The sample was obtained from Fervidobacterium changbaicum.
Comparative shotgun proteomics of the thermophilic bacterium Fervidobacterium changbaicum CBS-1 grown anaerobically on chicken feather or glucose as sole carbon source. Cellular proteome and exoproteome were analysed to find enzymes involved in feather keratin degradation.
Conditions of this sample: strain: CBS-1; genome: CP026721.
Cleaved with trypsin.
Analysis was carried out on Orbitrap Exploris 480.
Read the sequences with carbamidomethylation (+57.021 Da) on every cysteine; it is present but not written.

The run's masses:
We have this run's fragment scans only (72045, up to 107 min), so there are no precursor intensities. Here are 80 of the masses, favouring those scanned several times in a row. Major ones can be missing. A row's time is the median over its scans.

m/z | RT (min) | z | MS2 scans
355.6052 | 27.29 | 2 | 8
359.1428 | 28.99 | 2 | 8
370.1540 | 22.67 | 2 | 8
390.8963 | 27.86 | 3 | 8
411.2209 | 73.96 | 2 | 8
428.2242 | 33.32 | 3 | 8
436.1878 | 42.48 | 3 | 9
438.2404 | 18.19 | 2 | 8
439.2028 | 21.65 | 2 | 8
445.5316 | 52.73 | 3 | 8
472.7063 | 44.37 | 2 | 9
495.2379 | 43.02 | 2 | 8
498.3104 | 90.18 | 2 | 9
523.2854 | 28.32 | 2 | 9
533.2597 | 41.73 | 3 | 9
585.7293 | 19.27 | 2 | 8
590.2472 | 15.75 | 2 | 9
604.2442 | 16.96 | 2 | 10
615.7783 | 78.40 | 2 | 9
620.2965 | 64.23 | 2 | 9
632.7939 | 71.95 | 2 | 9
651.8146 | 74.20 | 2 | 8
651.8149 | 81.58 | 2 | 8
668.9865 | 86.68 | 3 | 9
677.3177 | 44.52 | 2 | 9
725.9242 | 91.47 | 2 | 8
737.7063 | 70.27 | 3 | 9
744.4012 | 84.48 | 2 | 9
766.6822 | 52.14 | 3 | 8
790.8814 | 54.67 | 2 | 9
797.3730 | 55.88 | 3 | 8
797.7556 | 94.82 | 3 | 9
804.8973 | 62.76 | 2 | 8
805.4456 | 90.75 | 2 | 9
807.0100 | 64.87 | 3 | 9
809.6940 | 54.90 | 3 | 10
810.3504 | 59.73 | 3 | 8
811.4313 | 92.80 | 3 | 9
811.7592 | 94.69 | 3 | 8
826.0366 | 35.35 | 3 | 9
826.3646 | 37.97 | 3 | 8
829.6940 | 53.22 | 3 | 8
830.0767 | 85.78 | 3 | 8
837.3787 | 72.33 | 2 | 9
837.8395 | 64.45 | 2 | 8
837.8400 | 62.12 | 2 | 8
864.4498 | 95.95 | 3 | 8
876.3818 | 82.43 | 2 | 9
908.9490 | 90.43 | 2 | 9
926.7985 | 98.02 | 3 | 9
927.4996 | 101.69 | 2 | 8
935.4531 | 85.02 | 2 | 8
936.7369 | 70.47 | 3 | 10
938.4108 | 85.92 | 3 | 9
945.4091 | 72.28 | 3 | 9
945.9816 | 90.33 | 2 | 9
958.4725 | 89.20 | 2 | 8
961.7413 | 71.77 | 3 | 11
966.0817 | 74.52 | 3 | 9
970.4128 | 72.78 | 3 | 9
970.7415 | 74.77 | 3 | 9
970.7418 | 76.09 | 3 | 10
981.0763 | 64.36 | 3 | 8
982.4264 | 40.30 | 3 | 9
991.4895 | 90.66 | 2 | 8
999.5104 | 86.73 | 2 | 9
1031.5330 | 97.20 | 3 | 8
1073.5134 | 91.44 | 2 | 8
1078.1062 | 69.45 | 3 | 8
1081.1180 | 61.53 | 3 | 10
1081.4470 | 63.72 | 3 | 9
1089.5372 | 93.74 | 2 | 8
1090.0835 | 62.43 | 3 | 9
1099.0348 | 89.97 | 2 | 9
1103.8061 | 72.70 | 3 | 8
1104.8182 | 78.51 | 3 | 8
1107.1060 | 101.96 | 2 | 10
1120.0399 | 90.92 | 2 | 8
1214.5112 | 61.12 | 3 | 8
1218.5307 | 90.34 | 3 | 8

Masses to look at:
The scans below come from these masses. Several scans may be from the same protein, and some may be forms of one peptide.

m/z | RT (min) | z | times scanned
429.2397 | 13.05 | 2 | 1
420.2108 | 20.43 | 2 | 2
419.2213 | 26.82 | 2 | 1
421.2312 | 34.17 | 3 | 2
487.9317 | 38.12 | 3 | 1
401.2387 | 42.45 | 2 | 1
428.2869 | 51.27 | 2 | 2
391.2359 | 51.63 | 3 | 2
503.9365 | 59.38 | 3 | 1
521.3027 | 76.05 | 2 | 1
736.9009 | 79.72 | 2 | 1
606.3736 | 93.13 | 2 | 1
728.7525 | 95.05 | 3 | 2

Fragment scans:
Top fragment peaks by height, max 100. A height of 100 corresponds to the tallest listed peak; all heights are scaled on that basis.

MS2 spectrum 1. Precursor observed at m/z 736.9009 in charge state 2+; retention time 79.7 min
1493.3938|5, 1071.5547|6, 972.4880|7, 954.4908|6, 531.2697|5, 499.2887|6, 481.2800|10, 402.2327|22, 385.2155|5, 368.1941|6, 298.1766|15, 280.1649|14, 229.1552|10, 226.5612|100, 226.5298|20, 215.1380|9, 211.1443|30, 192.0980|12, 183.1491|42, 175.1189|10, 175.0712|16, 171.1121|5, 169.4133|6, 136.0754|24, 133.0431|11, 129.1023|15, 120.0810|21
Assignments: none
Interpretation: unassigned

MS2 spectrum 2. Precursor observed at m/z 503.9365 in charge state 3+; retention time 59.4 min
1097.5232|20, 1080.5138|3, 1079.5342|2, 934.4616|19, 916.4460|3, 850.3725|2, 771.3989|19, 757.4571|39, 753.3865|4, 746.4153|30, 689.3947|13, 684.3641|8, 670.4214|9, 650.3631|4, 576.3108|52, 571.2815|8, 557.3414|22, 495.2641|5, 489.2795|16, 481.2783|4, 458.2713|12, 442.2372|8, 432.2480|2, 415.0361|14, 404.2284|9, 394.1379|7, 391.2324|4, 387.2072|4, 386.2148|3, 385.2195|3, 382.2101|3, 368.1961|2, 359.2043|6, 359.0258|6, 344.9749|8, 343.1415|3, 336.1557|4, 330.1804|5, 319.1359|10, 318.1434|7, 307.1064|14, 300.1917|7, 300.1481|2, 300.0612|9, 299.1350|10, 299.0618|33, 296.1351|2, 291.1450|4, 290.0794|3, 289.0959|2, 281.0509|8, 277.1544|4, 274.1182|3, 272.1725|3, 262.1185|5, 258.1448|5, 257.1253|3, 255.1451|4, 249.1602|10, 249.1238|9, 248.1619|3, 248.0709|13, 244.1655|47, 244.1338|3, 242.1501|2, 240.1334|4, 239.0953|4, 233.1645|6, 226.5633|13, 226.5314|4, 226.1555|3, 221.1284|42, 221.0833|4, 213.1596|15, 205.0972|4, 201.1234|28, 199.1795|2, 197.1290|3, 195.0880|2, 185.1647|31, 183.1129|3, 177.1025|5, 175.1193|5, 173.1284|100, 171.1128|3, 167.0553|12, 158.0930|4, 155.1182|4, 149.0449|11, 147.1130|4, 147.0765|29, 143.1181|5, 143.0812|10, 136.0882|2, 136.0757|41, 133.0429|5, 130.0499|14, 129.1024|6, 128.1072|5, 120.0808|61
Assignments:
147.1130,y1
248.1619,y2
385.2195,y3
442.2372,y4
571.2815,y5
684.3641,y6
771.3989,y7
934.4616,y8
1097.5232,y9
201.1234,b2
300.1917,b3
129.1024,y1-18
368.1961,y3-17
753.3865,y7-18
916.4460,y8-18
183.1129,b2-18
173.1284,a2
296.1351,internal-GHT
136.0757,imm Y
Interpretation: SIVIYYSLEGHTK (99%)
From: Flavodoxin (CBS1_09955, A0AAE5XCB7)
Another precursor seems to contribute: TFSIVVSPR, charge 2, m/z 503.29; its peaks: y1 175.1193, b2 249.1238, y2 272.1725, b3 336.1557, y3 359.2043, y4 458.2713, y5 557.3414, y6 670.4214, y7 757.4571

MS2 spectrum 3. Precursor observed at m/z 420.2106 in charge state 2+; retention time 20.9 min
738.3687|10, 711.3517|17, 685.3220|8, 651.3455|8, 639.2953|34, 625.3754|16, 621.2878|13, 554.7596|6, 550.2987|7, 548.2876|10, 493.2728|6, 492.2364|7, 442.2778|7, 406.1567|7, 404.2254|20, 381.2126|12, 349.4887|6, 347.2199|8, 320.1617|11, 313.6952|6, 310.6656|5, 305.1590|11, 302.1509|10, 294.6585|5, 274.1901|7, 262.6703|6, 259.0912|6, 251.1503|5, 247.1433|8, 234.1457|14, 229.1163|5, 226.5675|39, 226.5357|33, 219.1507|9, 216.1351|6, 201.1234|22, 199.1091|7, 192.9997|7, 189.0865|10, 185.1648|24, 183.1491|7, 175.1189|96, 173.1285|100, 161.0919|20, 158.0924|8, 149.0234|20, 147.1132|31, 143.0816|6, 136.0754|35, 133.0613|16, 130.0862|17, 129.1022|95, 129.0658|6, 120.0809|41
Assignments:
147.1132,y1
234.1457,y2
381.2126,y3
639.2953,y5
738.3687,y6
201.1234,b2
129.1022,y1-18
130.0862,y1-17
216.1351,y2-18
621.2878,y5-18
173.1285,a2
120.0809,imm F
Interpretation: TVEEFSK (95%)
From: Glycosyltransferase family 4 protein (CBS1_07250, A0ABX5QSX7)

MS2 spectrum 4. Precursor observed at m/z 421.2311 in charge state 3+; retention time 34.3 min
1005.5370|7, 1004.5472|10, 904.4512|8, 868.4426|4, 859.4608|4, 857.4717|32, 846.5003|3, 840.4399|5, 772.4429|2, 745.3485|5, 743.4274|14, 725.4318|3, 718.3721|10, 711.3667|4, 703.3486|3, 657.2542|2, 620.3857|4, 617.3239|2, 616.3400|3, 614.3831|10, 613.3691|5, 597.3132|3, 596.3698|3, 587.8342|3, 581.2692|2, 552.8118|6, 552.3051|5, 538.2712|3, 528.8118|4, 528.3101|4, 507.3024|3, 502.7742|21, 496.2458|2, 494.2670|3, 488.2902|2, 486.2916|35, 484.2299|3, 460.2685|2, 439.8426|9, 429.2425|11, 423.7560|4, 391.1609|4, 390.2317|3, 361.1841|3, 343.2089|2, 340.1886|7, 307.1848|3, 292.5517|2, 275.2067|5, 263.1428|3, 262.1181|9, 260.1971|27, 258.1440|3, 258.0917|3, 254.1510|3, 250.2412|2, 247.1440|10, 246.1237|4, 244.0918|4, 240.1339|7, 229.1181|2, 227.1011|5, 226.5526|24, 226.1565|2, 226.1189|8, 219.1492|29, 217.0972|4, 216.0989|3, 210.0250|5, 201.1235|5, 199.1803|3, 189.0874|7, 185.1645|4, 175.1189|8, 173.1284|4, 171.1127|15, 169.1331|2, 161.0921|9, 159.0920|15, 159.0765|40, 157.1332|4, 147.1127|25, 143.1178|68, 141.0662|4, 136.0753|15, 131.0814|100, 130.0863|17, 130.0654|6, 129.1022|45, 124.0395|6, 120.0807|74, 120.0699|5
Assignments:
147.1127,y1
260.1971,y2
486.2916,y4
614.3831,y5
743.4274,y6
857.4717,y7
429.2425,y7^2
1004.5472,y8
502.7742,y8^2
552.3051,y9^2
587.8342,y10^2
159.0765,b2
258.1440,b3
129.1022,y1-18
130.0863,y1-17
596.3698,y5-18
840.4399,y7-17
494.2670,y8-17^2
141.0662,b2-18
240.1339,b3-18
131.0814,a2
143.1178,internal-AV-28
171.1127,internal-AV
216.0989,internal-NE-28
219.1492,internal-VF-28
226.1565,internal-KP
227.1011,internal-PE
244.0918,internal-NE
247.1440,internal-VF
262.1181,internal-FN
340.1886,internal-PEL
361.1841,internal-VFN
391.1609,internal-FNE
120.0807,imm F
552.8118,y9^2 isotope
Interpretation: SAVFNEKPELK (99%)
From: Flavodoxin (CBS1_09955, A0AAE5XCB7)

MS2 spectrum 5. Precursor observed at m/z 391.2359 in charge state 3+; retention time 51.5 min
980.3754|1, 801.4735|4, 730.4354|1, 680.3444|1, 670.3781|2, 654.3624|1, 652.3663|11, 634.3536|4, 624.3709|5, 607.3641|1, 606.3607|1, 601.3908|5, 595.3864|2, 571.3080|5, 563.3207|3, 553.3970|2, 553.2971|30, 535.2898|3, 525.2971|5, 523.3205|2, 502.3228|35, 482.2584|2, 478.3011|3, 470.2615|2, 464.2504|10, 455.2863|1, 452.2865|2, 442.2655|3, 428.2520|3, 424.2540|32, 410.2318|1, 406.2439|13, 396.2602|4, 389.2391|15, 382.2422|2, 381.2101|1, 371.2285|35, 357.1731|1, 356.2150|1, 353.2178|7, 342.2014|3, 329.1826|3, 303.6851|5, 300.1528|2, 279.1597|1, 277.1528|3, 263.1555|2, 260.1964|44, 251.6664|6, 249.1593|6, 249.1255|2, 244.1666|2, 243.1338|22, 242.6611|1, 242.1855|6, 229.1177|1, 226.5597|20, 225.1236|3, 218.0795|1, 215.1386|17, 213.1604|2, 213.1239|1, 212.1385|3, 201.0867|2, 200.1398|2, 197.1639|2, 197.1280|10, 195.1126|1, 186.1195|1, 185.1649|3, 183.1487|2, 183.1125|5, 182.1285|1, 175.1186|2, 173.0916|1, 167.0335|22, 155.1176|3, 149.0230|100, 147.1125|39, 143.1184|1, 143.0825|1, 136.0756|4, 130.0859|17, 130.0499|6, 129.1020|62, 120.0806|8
Assignments:
147.1125,y1
260.1964,y2
389.2391,y3
502.3228,y4
251.6664,y4^2
601.3908,y5
730.4354,y6
801.4735,y7
243.1338,b2
371.2285,b3
186.1195,b3^2
442.2655,b4
571.3080,b5
670.3781,b6
129.1020,y1-18
130.0859,y1-17
242.1855,y2-18
242.6611,y4-18^2
225.1236,b2-18
353.2178,b3-18
424.2540,b4-18
213.1239,b4-17^2
553.2971,b5-18
277.1528,b5-18^2
652.3663,b6-18
215.1386,a2
173.0916,internal-AE-28
185.1649,internal-VL-28
200.1398,internal-KA
201.0867,internal-AE
213.1604,internal-VL
229.1177,internal-EV
300.1528,internal-AEV
329.1826,internal-KAE
342.2014,internal-EVL
356.2150,internal-LEL
428.2520,internal-KAEV
455.2863,internal-VLEL
Interpretation: ELKAEVLELK (99%)
From: Flavodoxin (CBS1_09955, A0AAE5XCB7)

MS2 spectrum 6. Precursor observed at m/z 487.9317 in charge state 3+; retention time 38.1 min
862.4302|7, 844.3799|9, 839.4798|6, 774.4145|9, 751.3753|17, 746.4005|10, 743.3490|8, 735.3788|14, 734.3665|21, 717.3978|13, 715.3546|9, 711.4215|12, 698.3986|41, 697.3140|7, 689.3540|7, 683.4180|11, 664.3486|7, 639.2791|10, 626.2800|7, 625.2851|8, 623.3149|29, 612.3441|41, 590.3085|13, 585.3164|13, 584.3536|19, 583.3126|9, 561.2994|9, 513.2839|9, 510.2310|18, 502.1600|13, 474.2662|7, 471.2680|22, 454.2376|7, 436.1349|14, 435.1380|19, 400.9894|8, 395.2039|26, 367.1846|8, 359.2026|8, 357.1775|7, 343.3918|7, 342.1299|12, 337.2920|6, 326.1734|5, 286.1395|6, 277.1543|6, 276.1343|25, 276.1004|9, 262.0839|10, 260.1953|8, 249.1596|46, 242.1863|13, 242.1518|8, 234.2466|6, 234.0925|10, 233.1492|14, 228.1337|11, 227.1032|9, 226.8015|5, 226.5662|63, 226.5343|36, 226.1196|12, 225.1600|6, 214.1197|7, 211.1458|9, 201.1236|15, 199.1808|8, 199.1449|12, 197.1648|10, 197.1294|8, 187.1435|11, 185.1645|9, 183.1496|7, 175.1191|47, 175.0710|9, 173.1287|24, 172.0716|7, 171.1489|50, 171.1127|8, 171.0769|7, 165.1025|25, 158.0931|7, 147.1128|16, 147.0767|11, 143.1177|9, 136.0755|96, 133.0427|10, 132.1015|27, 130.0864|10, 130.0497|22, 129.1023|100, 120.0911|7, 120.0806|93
Assignments:
175.1191,y1
395.2039,y3
510.2310,y4
623.3149,y5
751.3753,y6
359.2026,b3
513.2839,b5
612.3441,b6
711.4215,b7
839.4798,b8
158.0931,y1-17
367.1846,y6-18^2
584.3536,a6
683.4180,a7
286.1395,internal-IDG
357.1775,internal-QID
136.0755,imm Y
Interpretation: TTRPGVVQIDGYR (99%)
From: Uncharacterized protein (CBS1_05200, A0ABX5QRU6)

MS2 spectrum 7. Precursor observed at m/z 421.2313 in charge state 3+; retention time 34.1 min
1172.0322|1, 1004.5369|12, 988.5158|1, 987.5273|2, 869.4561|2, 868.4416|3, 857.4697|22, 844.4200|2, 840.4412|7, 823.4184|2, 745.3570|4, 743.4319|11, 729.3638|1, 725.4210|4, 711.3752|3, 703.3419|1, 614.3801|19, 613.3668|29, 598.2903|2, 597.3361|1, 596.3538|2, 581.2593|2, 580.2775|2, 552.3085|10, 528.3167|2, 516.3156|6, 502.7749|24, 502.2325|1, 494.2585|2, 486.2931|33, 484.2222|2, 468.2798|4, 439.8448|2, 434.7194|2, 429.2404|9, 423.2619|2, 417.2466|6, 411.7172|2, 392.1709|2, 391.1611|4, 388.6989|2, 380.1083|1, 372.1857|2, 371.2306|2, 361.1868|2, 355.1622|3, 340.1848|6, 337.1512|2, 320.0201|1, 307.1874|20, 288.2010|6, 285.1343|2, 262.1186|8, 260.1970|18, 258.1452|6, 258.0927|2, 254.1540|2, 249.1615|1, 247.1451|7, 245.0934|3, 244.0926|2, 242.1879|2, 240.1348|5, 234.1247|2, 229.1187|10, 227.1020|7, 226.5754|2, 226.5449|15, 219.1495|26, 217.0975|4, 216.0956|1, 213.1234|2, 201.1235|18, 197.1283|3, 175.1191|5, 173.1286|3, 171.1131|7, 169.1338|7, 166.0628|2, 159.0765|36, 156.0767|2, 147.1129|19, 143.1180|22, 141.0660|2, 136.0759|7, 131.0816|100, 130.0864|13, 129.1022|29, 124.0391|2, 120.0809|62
Same precursor as scan 4 and at about the same time. Recurring here: scan 4's y2, y4, y6, y7, y7^2, y8, y8^2 and y9^2.
Assignments:
147.1129,y1
260.1970,y2
486.2931,y4
743.4319,y6
857.4697,y7
429.2404,y7^2
1004.5369,y8
502.7749,y8^2
552.3085,y9^2
159.0765,b2
258.1452,b3
388.6989,b7^2
129.1022,y1-18
130.0864,y1-17
242.1879,y2-18
371.2306,y3-18
468.2798,y4-18
725.4210,y6-18
840.4412,y7-17
494.2585,y8-17^2
141.0660,b2-18
240.1348,b3-18
502.2325,b5-17
131.0816,a2
143.1180,internal-AV-28
171.1131,internal-AV
219.1495,internal-VF-28
227.1020,internal-PE
234.1247,internal-FN-28
244.0926,internal-NE
247.1451,internal-VF
262.1186,internal-FN
340.1848,internal-PEL
361.1868,internal-VFN
372.1857,internal-NEK
391.1611,internal-FNE
120.0809,imm F
Interpretation: SAVFNEKPELK (99%)
From: Flavodoxin (CBS1_09955, A0AAE5XCB7)

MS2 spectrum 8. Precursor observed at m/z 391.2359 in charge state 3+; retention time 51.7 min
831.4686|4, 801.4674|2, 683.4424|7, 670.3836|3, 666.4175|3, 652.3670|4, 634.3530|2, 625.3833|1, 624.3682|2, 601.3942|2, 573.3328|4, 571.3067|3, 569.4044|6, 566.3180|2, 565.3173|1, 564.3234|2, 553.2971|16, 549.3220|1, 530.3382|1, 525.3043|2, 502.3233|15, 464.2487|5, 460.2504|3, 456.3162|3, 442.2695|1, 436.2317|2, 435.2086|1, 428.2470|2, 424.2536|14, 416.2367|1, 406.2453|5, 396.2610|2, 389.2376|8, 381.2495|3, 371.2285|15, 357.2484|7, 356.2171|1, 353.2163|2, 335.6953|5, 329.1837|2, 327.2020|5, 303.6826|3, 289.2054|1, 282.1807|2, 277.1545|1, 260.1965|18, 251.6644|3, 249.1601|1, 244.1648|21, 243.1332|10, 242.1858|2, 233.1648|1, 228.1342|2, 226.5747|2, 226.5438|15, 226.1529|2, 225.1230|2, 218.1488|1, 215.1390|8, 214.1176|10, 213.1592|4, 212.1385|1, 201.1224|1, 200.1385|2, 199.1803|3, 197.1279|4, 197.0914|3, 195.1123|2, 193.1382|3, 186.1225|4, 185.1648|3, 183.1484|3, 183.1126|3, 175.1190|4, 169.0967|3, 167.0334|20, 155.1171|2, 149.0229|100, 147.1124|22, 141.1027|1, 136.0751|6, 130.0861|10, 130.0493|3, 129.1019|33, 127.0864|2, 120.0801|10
The same precursor as scan 5 and at about the same time. Shared peaks include that scan's b6, y1, y2, y3, y4, y4^2, y5 and y7.
Assignments:
147.1124,y1
260.1965,y2
389.2376,y3
502.3233,y4
251.6644,y4^2
601.3942,y5
801.4674,y7
243.1332,b2
371.2285,b3
442.2695,b4
571.3067,b5
670.3836,b6
335.6953,b6^2
129.1019,y1-18
130.0861,y1-17
242.1858,y2-18
225.1230,b2-18
353.2163,b3-18
424.2536,b4-18
553.2971,b5-18
277.1545,b5-18^2
652.3670,b6-18
215.1390,a2
329.1837,internal-KAE
356.2171,internal-LEL
428.2470,internal-KAEV
Interpretation: ELKAEVLELK (99%)
From: Flavodoxin (CBS1_09955, A0AAE5XCB7)

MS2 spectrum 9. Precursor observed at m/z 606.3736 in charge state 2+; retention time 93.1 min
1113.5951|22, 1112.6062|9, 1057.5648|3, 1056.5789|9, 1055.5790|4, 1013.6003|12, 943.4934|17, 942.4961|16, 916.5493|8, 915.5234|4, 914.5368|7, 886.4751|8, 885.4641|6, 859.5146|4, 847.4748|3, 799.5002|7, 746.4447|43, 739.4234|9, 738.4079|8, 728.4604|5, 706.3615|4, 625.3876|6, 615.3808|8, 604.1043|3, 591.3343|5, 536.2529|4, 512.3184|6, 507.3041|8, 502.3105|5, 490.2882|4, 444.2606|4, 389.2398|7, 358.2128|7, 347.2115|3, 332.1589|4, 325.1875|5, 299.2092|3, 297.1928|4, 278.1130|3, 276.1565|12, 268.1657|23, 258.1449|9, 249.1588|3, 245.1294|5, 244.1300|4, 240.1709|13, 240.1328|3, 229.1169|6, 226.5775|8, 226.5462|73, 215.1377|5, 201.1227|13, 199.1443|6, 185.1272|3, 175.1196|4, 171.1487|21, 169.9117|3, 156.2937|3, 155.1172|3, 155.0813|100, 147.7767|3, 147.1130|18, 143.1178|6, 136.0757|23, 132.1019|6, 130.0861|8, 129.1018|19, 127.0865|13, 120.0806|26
Assignments:
147.1130,y1
276.1565,y2
389.2398,y3
746.4447,y6
916.5493,y8
1013.6003,y9
507.3041,y9^2
199.1443,b2
129.1018,y1-18
130.0861,y1-17
258.1449,y2-18
171.1487,a2
268.1657,internal-PGI
358.2128,internal-IPF
120.0806,imm F
Interpretation: VVPGIPFLLEK (99%)
From: Glycosyltransferase family 4 protein (CBS1_07250, A0ABX5QSX7)

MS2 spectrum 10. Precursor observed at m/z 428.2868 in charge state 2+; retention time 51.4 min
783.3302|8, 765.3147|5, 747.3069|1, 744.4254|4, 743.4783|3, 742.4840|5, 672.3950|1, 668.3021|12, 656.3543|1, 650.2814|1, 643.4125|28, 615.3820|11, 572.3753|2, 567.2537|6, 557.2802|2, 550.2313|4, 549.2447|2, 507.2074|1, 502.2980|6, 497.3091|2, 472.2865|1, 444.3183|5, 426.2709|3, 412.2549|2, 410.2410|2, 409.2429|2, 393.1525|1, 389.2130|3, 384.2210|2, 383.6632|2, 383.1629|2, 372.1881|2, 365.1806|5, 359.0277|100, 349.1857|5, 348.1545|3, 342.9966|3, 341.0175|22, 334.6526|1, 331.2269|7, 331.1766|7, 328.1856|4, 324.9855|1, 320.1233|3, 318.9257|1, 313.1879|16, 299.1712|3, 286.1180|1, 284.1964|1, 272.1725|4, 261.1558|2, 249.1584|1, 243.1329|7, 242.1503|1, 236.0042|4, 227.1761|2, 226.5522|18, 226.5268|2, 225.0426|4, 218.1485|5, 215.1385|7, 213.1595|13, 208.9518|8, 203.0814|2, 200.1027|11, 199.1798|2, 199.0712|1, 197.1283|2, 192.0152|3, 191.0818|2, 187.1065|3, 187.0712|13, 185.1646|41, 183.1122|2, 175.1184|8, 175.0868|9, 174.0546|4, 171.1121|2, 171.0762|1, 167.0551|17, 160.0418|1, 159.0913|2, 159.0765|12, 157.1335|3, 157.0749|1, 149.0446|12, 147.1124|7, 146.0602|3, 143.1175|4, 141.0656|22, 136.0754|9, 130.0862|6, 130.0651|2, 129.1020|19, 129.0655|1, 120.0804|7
Assignments:
147.1124,y1
218.1485,y2
444.3183,y4
572.3753,y5
643.4125,y6
742.4840,y7
213.1595,b2
284.1964,b3
412.2549,b4
129.1020,y1-18
130.0862,y1-17
185.1646,a2
Interpretation: LVAQLLAK (99%)
From: Flavodoxin (CBS1_09955, A0AAE5XCB7)

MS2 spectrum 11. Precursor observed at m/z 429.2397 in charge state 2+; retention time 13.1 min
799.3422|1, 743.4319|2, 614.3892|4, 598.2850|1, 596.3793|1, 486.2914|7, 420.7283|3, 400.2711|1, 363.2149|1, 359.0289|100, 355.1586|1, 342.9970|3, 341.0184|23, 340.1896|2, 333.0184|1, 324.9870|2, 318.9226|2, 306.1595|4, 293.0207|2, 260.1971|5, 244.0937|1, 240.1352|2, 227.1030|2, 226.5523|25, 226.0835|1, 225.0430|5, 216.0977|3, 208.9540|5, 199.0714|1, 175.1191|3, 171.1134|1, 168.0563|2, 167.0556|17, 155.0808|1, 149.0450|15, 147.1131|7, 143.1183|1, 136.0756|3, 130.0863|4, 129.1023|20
Relative to scan 4, the neutral mass is about 404.21 Da lighter. Recurring here: scan 4's y1, y2, y4, y5 and y6.
Assignments:
147.1131,y1
260.1971,y2
486.2914,y4
614.3892,y5
743.4319,y6
244.0937,b2
598.2850,b5
129.1023,y1-18
130.0863,y1-17
596.3793,y5-18
363.2149,y6-18^2
226.0835,b2-18
355.1586,b3-17
216.0977,a2
420.7283,p-17^2
Interpretation: NEKPELK (90%)
From: Flavodoxin (CBS1_09955, A0AAE5XCB7)

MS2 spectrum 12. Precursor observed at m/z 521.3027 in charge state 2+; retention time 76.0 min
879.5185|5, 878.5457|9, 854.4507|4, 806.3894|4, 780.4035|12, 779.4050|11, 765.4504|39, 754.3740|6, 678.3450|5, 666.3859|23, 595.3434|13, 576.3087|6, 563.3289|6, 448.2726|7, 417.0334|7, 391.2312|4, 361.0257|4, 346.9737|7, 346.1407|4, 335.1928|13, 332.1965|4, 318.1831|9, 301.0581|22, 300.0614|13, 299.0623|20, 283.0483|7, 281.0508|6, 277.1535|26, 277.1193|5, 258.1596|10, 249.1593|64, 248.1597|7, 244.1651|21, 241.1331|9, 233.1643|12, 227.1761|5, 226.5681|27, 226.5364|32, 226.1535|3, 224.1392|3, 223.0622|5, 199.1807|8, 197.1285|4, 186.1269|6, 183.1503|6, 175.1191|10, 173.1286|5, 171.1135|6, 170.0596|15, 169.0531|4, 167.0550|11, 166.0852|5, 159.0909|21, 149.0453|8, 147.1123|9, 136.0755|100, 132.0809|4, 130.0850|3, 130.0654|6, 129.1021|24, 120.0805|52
Assignments:
147.1123,y1
248.1597,y2
335.1928,y3
448.2726,y4
595.3434,y5
666.3859,y6
765.4504,y7
878.5457,y8
277.1535,b2
129.1021,y1-18
130.0850,y1-17
576.3087,b5-18
249.1593,a2
171.1135,internal-VA
318.1831,internal-VAF
332.1965,internal-AFL
120.0805,imm F
136.0755,imm Y
Interpretation: YLVAFLSTK (99%)
From: Uncharacterized protein (CBS1_05200, A0ABX5QRU6)

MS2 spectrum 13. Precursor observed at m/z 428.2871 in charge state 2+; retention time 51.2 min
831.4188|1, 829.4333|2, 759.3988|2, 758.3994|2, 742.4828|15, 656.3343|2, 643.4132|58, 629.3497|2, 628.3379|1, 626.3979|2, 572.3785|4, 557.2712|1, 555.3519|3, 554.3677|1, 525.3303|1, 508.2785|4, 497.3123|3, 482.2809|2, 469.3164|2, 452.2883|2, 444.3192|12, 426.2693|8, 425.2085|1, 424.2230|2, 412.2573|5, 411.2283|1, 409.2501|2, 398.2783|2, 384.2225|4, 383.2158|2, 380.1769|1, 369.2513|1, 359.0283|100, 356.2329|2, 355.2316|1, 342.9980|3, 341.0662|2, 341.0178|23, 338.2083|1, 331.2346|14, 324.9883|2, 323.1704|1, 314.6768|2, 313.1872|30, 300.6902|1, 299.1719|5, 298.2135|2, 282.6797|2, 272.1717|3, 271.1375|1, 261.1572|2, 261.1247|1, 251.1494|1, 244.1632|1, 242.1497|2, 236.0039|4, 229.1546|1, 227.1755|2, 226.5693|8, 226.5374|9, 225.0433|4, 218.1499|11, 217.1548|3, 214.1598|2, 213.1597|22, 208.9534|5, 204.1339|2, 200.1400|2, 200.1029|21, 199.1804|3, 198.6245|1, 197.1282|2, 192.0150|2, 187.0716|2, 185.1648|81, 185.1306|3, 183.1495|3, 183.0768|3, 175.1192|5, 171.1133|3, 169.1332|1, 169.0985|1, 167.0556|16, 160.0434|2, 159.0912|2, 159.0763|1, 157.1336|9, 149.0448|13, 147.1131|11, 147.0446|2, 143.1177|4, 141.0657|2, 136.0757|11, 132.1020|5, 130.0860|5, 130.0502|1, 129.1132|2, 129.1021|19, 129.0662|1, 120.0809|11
The same precursor as scan 10 and at about the same time. Shared peaks include scan 10's b2, b4, y1, y2, y4, y5, y6 and y7.
Assignments:
147.1131,y1
218.1499,y2
331.2346,y3
444.3192,y4
572.3785,y5
643.4132,y6
742.4828,y7
213.1597,b2
412.2573,b4
129.1021,y1-18
130.0860,y1-17
200.1400,y2-18
555.3519,y5-17
185.1648,a2
298.2135,internal-LLA
299.1719,internal-VAQ
313.1872,internal-AQL
355.2316,internal-QLL
426.2693,internal-AQLL
Interpretation: LVAQLLAK (99%)
From: Flavodoxin (CBS1_09955, A0AAE5XCB7)

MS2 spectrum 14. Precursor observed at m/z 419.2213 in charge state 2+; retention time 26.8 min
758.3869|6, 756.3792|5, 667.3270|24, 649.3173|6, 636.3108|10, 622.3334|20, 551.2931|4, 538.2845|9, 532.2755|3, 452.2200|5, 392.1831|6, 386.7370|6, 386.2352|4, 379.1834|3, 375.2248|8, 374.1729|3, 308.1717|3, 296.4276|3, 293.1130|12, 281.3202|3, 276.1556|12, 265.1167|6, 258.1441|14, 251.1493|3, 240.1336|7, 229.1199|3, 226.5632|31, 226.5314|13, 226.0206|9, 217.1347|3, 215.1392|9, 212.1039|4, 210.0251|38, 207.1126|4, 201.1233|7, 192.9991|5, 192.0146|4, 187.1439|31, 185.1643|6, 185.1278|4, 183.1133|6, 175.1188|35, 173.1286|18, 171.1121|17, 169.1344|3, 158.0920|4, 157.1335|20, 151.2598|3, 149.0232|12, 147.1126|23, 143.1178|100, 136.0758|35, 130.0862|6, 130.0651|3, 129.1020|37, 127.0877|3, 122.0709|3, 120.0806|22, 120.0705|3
Assignments:
147.1126,y1
276.1556,y2
375.2248,y3
538.2845,y4
667.3270,y5
171.1121,b2
129.1020,y1-18
130.0862,y1-17
258.1441,y2-18
649.3173,y5-18
143.1178,a2
374.1729,internal-EYV-18
392.1831,internal-EYV
136.0758,imm Y
Interpretation: GIEYVEK (98%)
From: Glycosyltransferase family 4 protein (CBS1_07250, A0ABX5QSX7)

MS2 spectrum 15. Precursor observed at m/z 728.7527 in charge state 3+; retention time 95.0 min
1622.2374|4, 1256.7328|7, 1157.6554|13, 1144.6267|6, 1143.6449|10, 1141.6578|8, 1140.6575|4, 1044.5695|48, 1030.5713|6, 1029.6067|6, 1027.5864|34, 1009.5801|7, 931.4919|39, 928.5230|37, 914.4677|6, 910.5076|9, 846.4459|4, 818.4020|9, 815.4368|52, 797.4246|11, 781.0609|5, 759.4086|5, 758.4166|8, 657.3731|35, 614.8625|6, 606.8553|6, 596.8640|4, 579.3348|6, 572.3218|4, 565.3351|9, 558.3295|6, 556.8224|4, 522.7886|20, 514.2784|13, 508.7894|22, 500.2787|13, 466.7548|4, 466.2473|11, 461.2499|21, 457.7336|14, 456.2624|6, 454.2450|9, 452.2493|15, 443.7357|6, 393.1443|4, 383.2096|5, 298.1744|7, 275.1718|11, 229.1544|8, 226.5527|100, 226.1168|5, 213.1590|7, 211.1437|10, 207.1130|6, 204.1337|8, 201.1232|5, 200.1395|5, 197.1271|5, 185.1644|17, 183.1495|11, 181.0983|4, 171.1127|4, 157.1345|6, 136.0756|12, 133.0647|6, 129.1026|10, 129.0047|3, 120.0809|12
Assignments:
204.1337,y2
275.1718,y3
461.2499,y4
657.3731,y6
758.4166,y7
815.4368,y8
928.5230,y9
1027.5864,y10
1140.6575,y11
211.1437,b2
298.1744,b3
931.4919,b8
466.2473,b8^2
1044.5695,b9
522.7886,b9^2
1157.6554,b10
579.3348,b10^2
1256.7328,b11
129.1026,y1-18
797.4246,y8-18
910.5076,y9-18
1009.5801,y10-18
914.4677,b8-17
457.7336,b8-17^2
514.2784,b9-17^2
183.1495,a2
171.1127,internal-IG
185.1644,internal-IV-28
197.1271,internal-PV
201.1232,internal-SL
213.1590,internal-IV
383.2096,internal-PVW
454.2450,internal-PVWA
136.0756,imm Y
Interpretation: IPSLKDYNIIVIGTPVWAGK (99%)
From: Flavodoxin (CBS1_09955, A0AAE5XCB7)

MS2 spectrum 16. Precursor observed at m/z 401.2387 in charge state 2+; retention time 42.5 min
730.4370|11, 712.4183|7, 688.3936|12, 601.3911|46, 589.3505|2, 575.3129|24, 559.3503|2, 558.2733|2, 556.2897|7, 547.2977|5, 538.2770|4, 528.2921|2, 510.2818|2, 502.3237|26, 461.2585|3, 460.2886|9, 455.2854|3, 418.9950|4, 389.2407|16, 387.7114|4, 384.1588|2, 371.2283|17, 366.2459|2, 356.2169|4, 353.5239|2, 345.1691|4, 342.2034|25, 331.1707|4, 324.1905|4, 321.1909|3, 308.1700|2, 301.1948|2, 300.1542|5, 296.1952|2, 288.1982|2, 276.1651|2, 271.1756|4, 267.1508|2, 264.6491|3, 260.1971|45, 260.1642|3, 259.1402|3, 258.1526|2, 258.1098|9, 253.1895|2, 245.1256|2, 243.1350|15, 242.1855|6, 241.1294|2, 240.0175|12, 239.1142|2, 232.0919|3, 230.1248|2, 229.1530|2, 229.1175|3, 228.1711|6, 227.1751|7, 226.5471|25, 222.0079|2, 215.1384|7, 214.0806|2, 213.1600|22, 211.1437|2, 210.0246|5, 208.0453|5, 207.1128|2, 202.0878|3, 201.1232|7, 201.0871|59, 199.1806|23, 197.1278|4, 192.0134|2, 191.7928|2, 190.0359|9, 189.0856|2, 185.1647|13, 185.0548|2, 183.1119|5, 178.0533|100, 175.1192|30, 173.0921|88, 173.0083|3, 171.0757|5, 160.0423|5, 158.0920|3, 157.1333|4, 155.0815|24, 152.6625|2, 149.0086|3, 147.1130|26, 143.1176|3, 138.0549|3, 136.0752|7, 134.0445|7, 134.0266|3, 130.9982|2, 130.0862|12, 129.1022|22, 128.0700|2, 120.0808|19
Compared with scan 5, this peptide measures about 370.22 Da lighter. Shared peaks include scan 5's y1, y2, y3, y4, y5 and y6. Shifted by that mass: that scan's b5 to 201.0871 (b2 here), b6 to 300.1542 (b3 here).
Assignments:
147.1130,y1
260.1971,y2
389.2407,y3
502.3237,y4
601.3911,y5
301.1948,y5^2
730.4370,y6
201.0871,b2
300.1542,b3
129.1022,y1-18
130.0862,y1-17
242.1855,y2-18
371.2283,y3-18
712.4183,y6-18
173.0921,a2
324.1905,internal-EVL-18
342.2034,internal-EVL
356.2169,internal-LEL
455.2854,internal-VLEL
Interpretation: AEVLELK (95%)
From: Flavodoxin (CBS1_09955, A0AAE5XCB7)

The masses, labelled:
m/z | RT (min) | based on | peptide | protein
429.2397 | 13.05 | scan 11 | NEKPELK | Flavodoxin (A0AAE5XCB7)
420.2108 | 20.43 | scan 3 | TVEEFSK | Glycosyltransferase family 4 protein (A0ABX5QSX7)
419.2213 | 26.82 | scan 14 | GIEYVEK | Glycosyltransferase family 4 protein (A0ABX5QSX7)
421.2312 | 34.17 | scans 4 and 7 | SAVFNEKPELK | Flavodoxin (A0AAE5XCB7)
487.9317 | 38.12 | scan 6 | TTRPGVVQIDGYR | Uncharacterized protein (A0ABX5QRU6)
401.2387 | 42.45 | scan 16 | AEVLELK | Flavodoxin (A0AAE5XCB7)
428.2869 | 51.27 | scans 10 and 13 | LVAQLLAK | Flavodoxin (A0AAE5XCB7)
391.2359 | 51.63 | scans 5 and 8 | ELKAEVLELK | Flavodoxin (A0AAE5XCB7)
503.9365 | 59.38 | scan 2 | SIVIYYSLEGHTK | Flavodoxin (A0AAE5XCB7)
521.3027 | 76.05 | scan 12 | YLVAFLSTK | Uncharacterized protein (A0ABX5QRU6)
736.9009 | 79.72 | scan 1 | unlabelled | -
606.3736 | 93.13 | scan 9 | VVPGIPFLLEK | Glycosyltransferase family 4 protein (A0ABX5QSX7)
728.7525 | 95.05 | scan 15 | IPSLKDYNIIVIGTPVWAGK | Flavodoxin (A0AAE5XCB7)

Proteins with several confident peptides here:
- Scans 2, 4, 5, 7, 8, 10, 11, 13, 15 and 16: 7 peptides of Flavodoxin (CBS1_09955, A0AAE5XCB7). These scans cover residues 3-33, 52-62 and 65-84 of its 164 residues.
- Scans 3, 9 and 14: 3 peptides of Glycosyltransferase family 4 protein (CBS1_07250, A0ABX5QSX7). These scans cover residues 51-61, 133-139 and 347-353 of its 405 residues.
- Scans 6 and 12: 2 peptides of Uncharacterized protein (CBS1_05200, A0ABX5QRU6). These scans cover residues 41-62 of its 137 residues.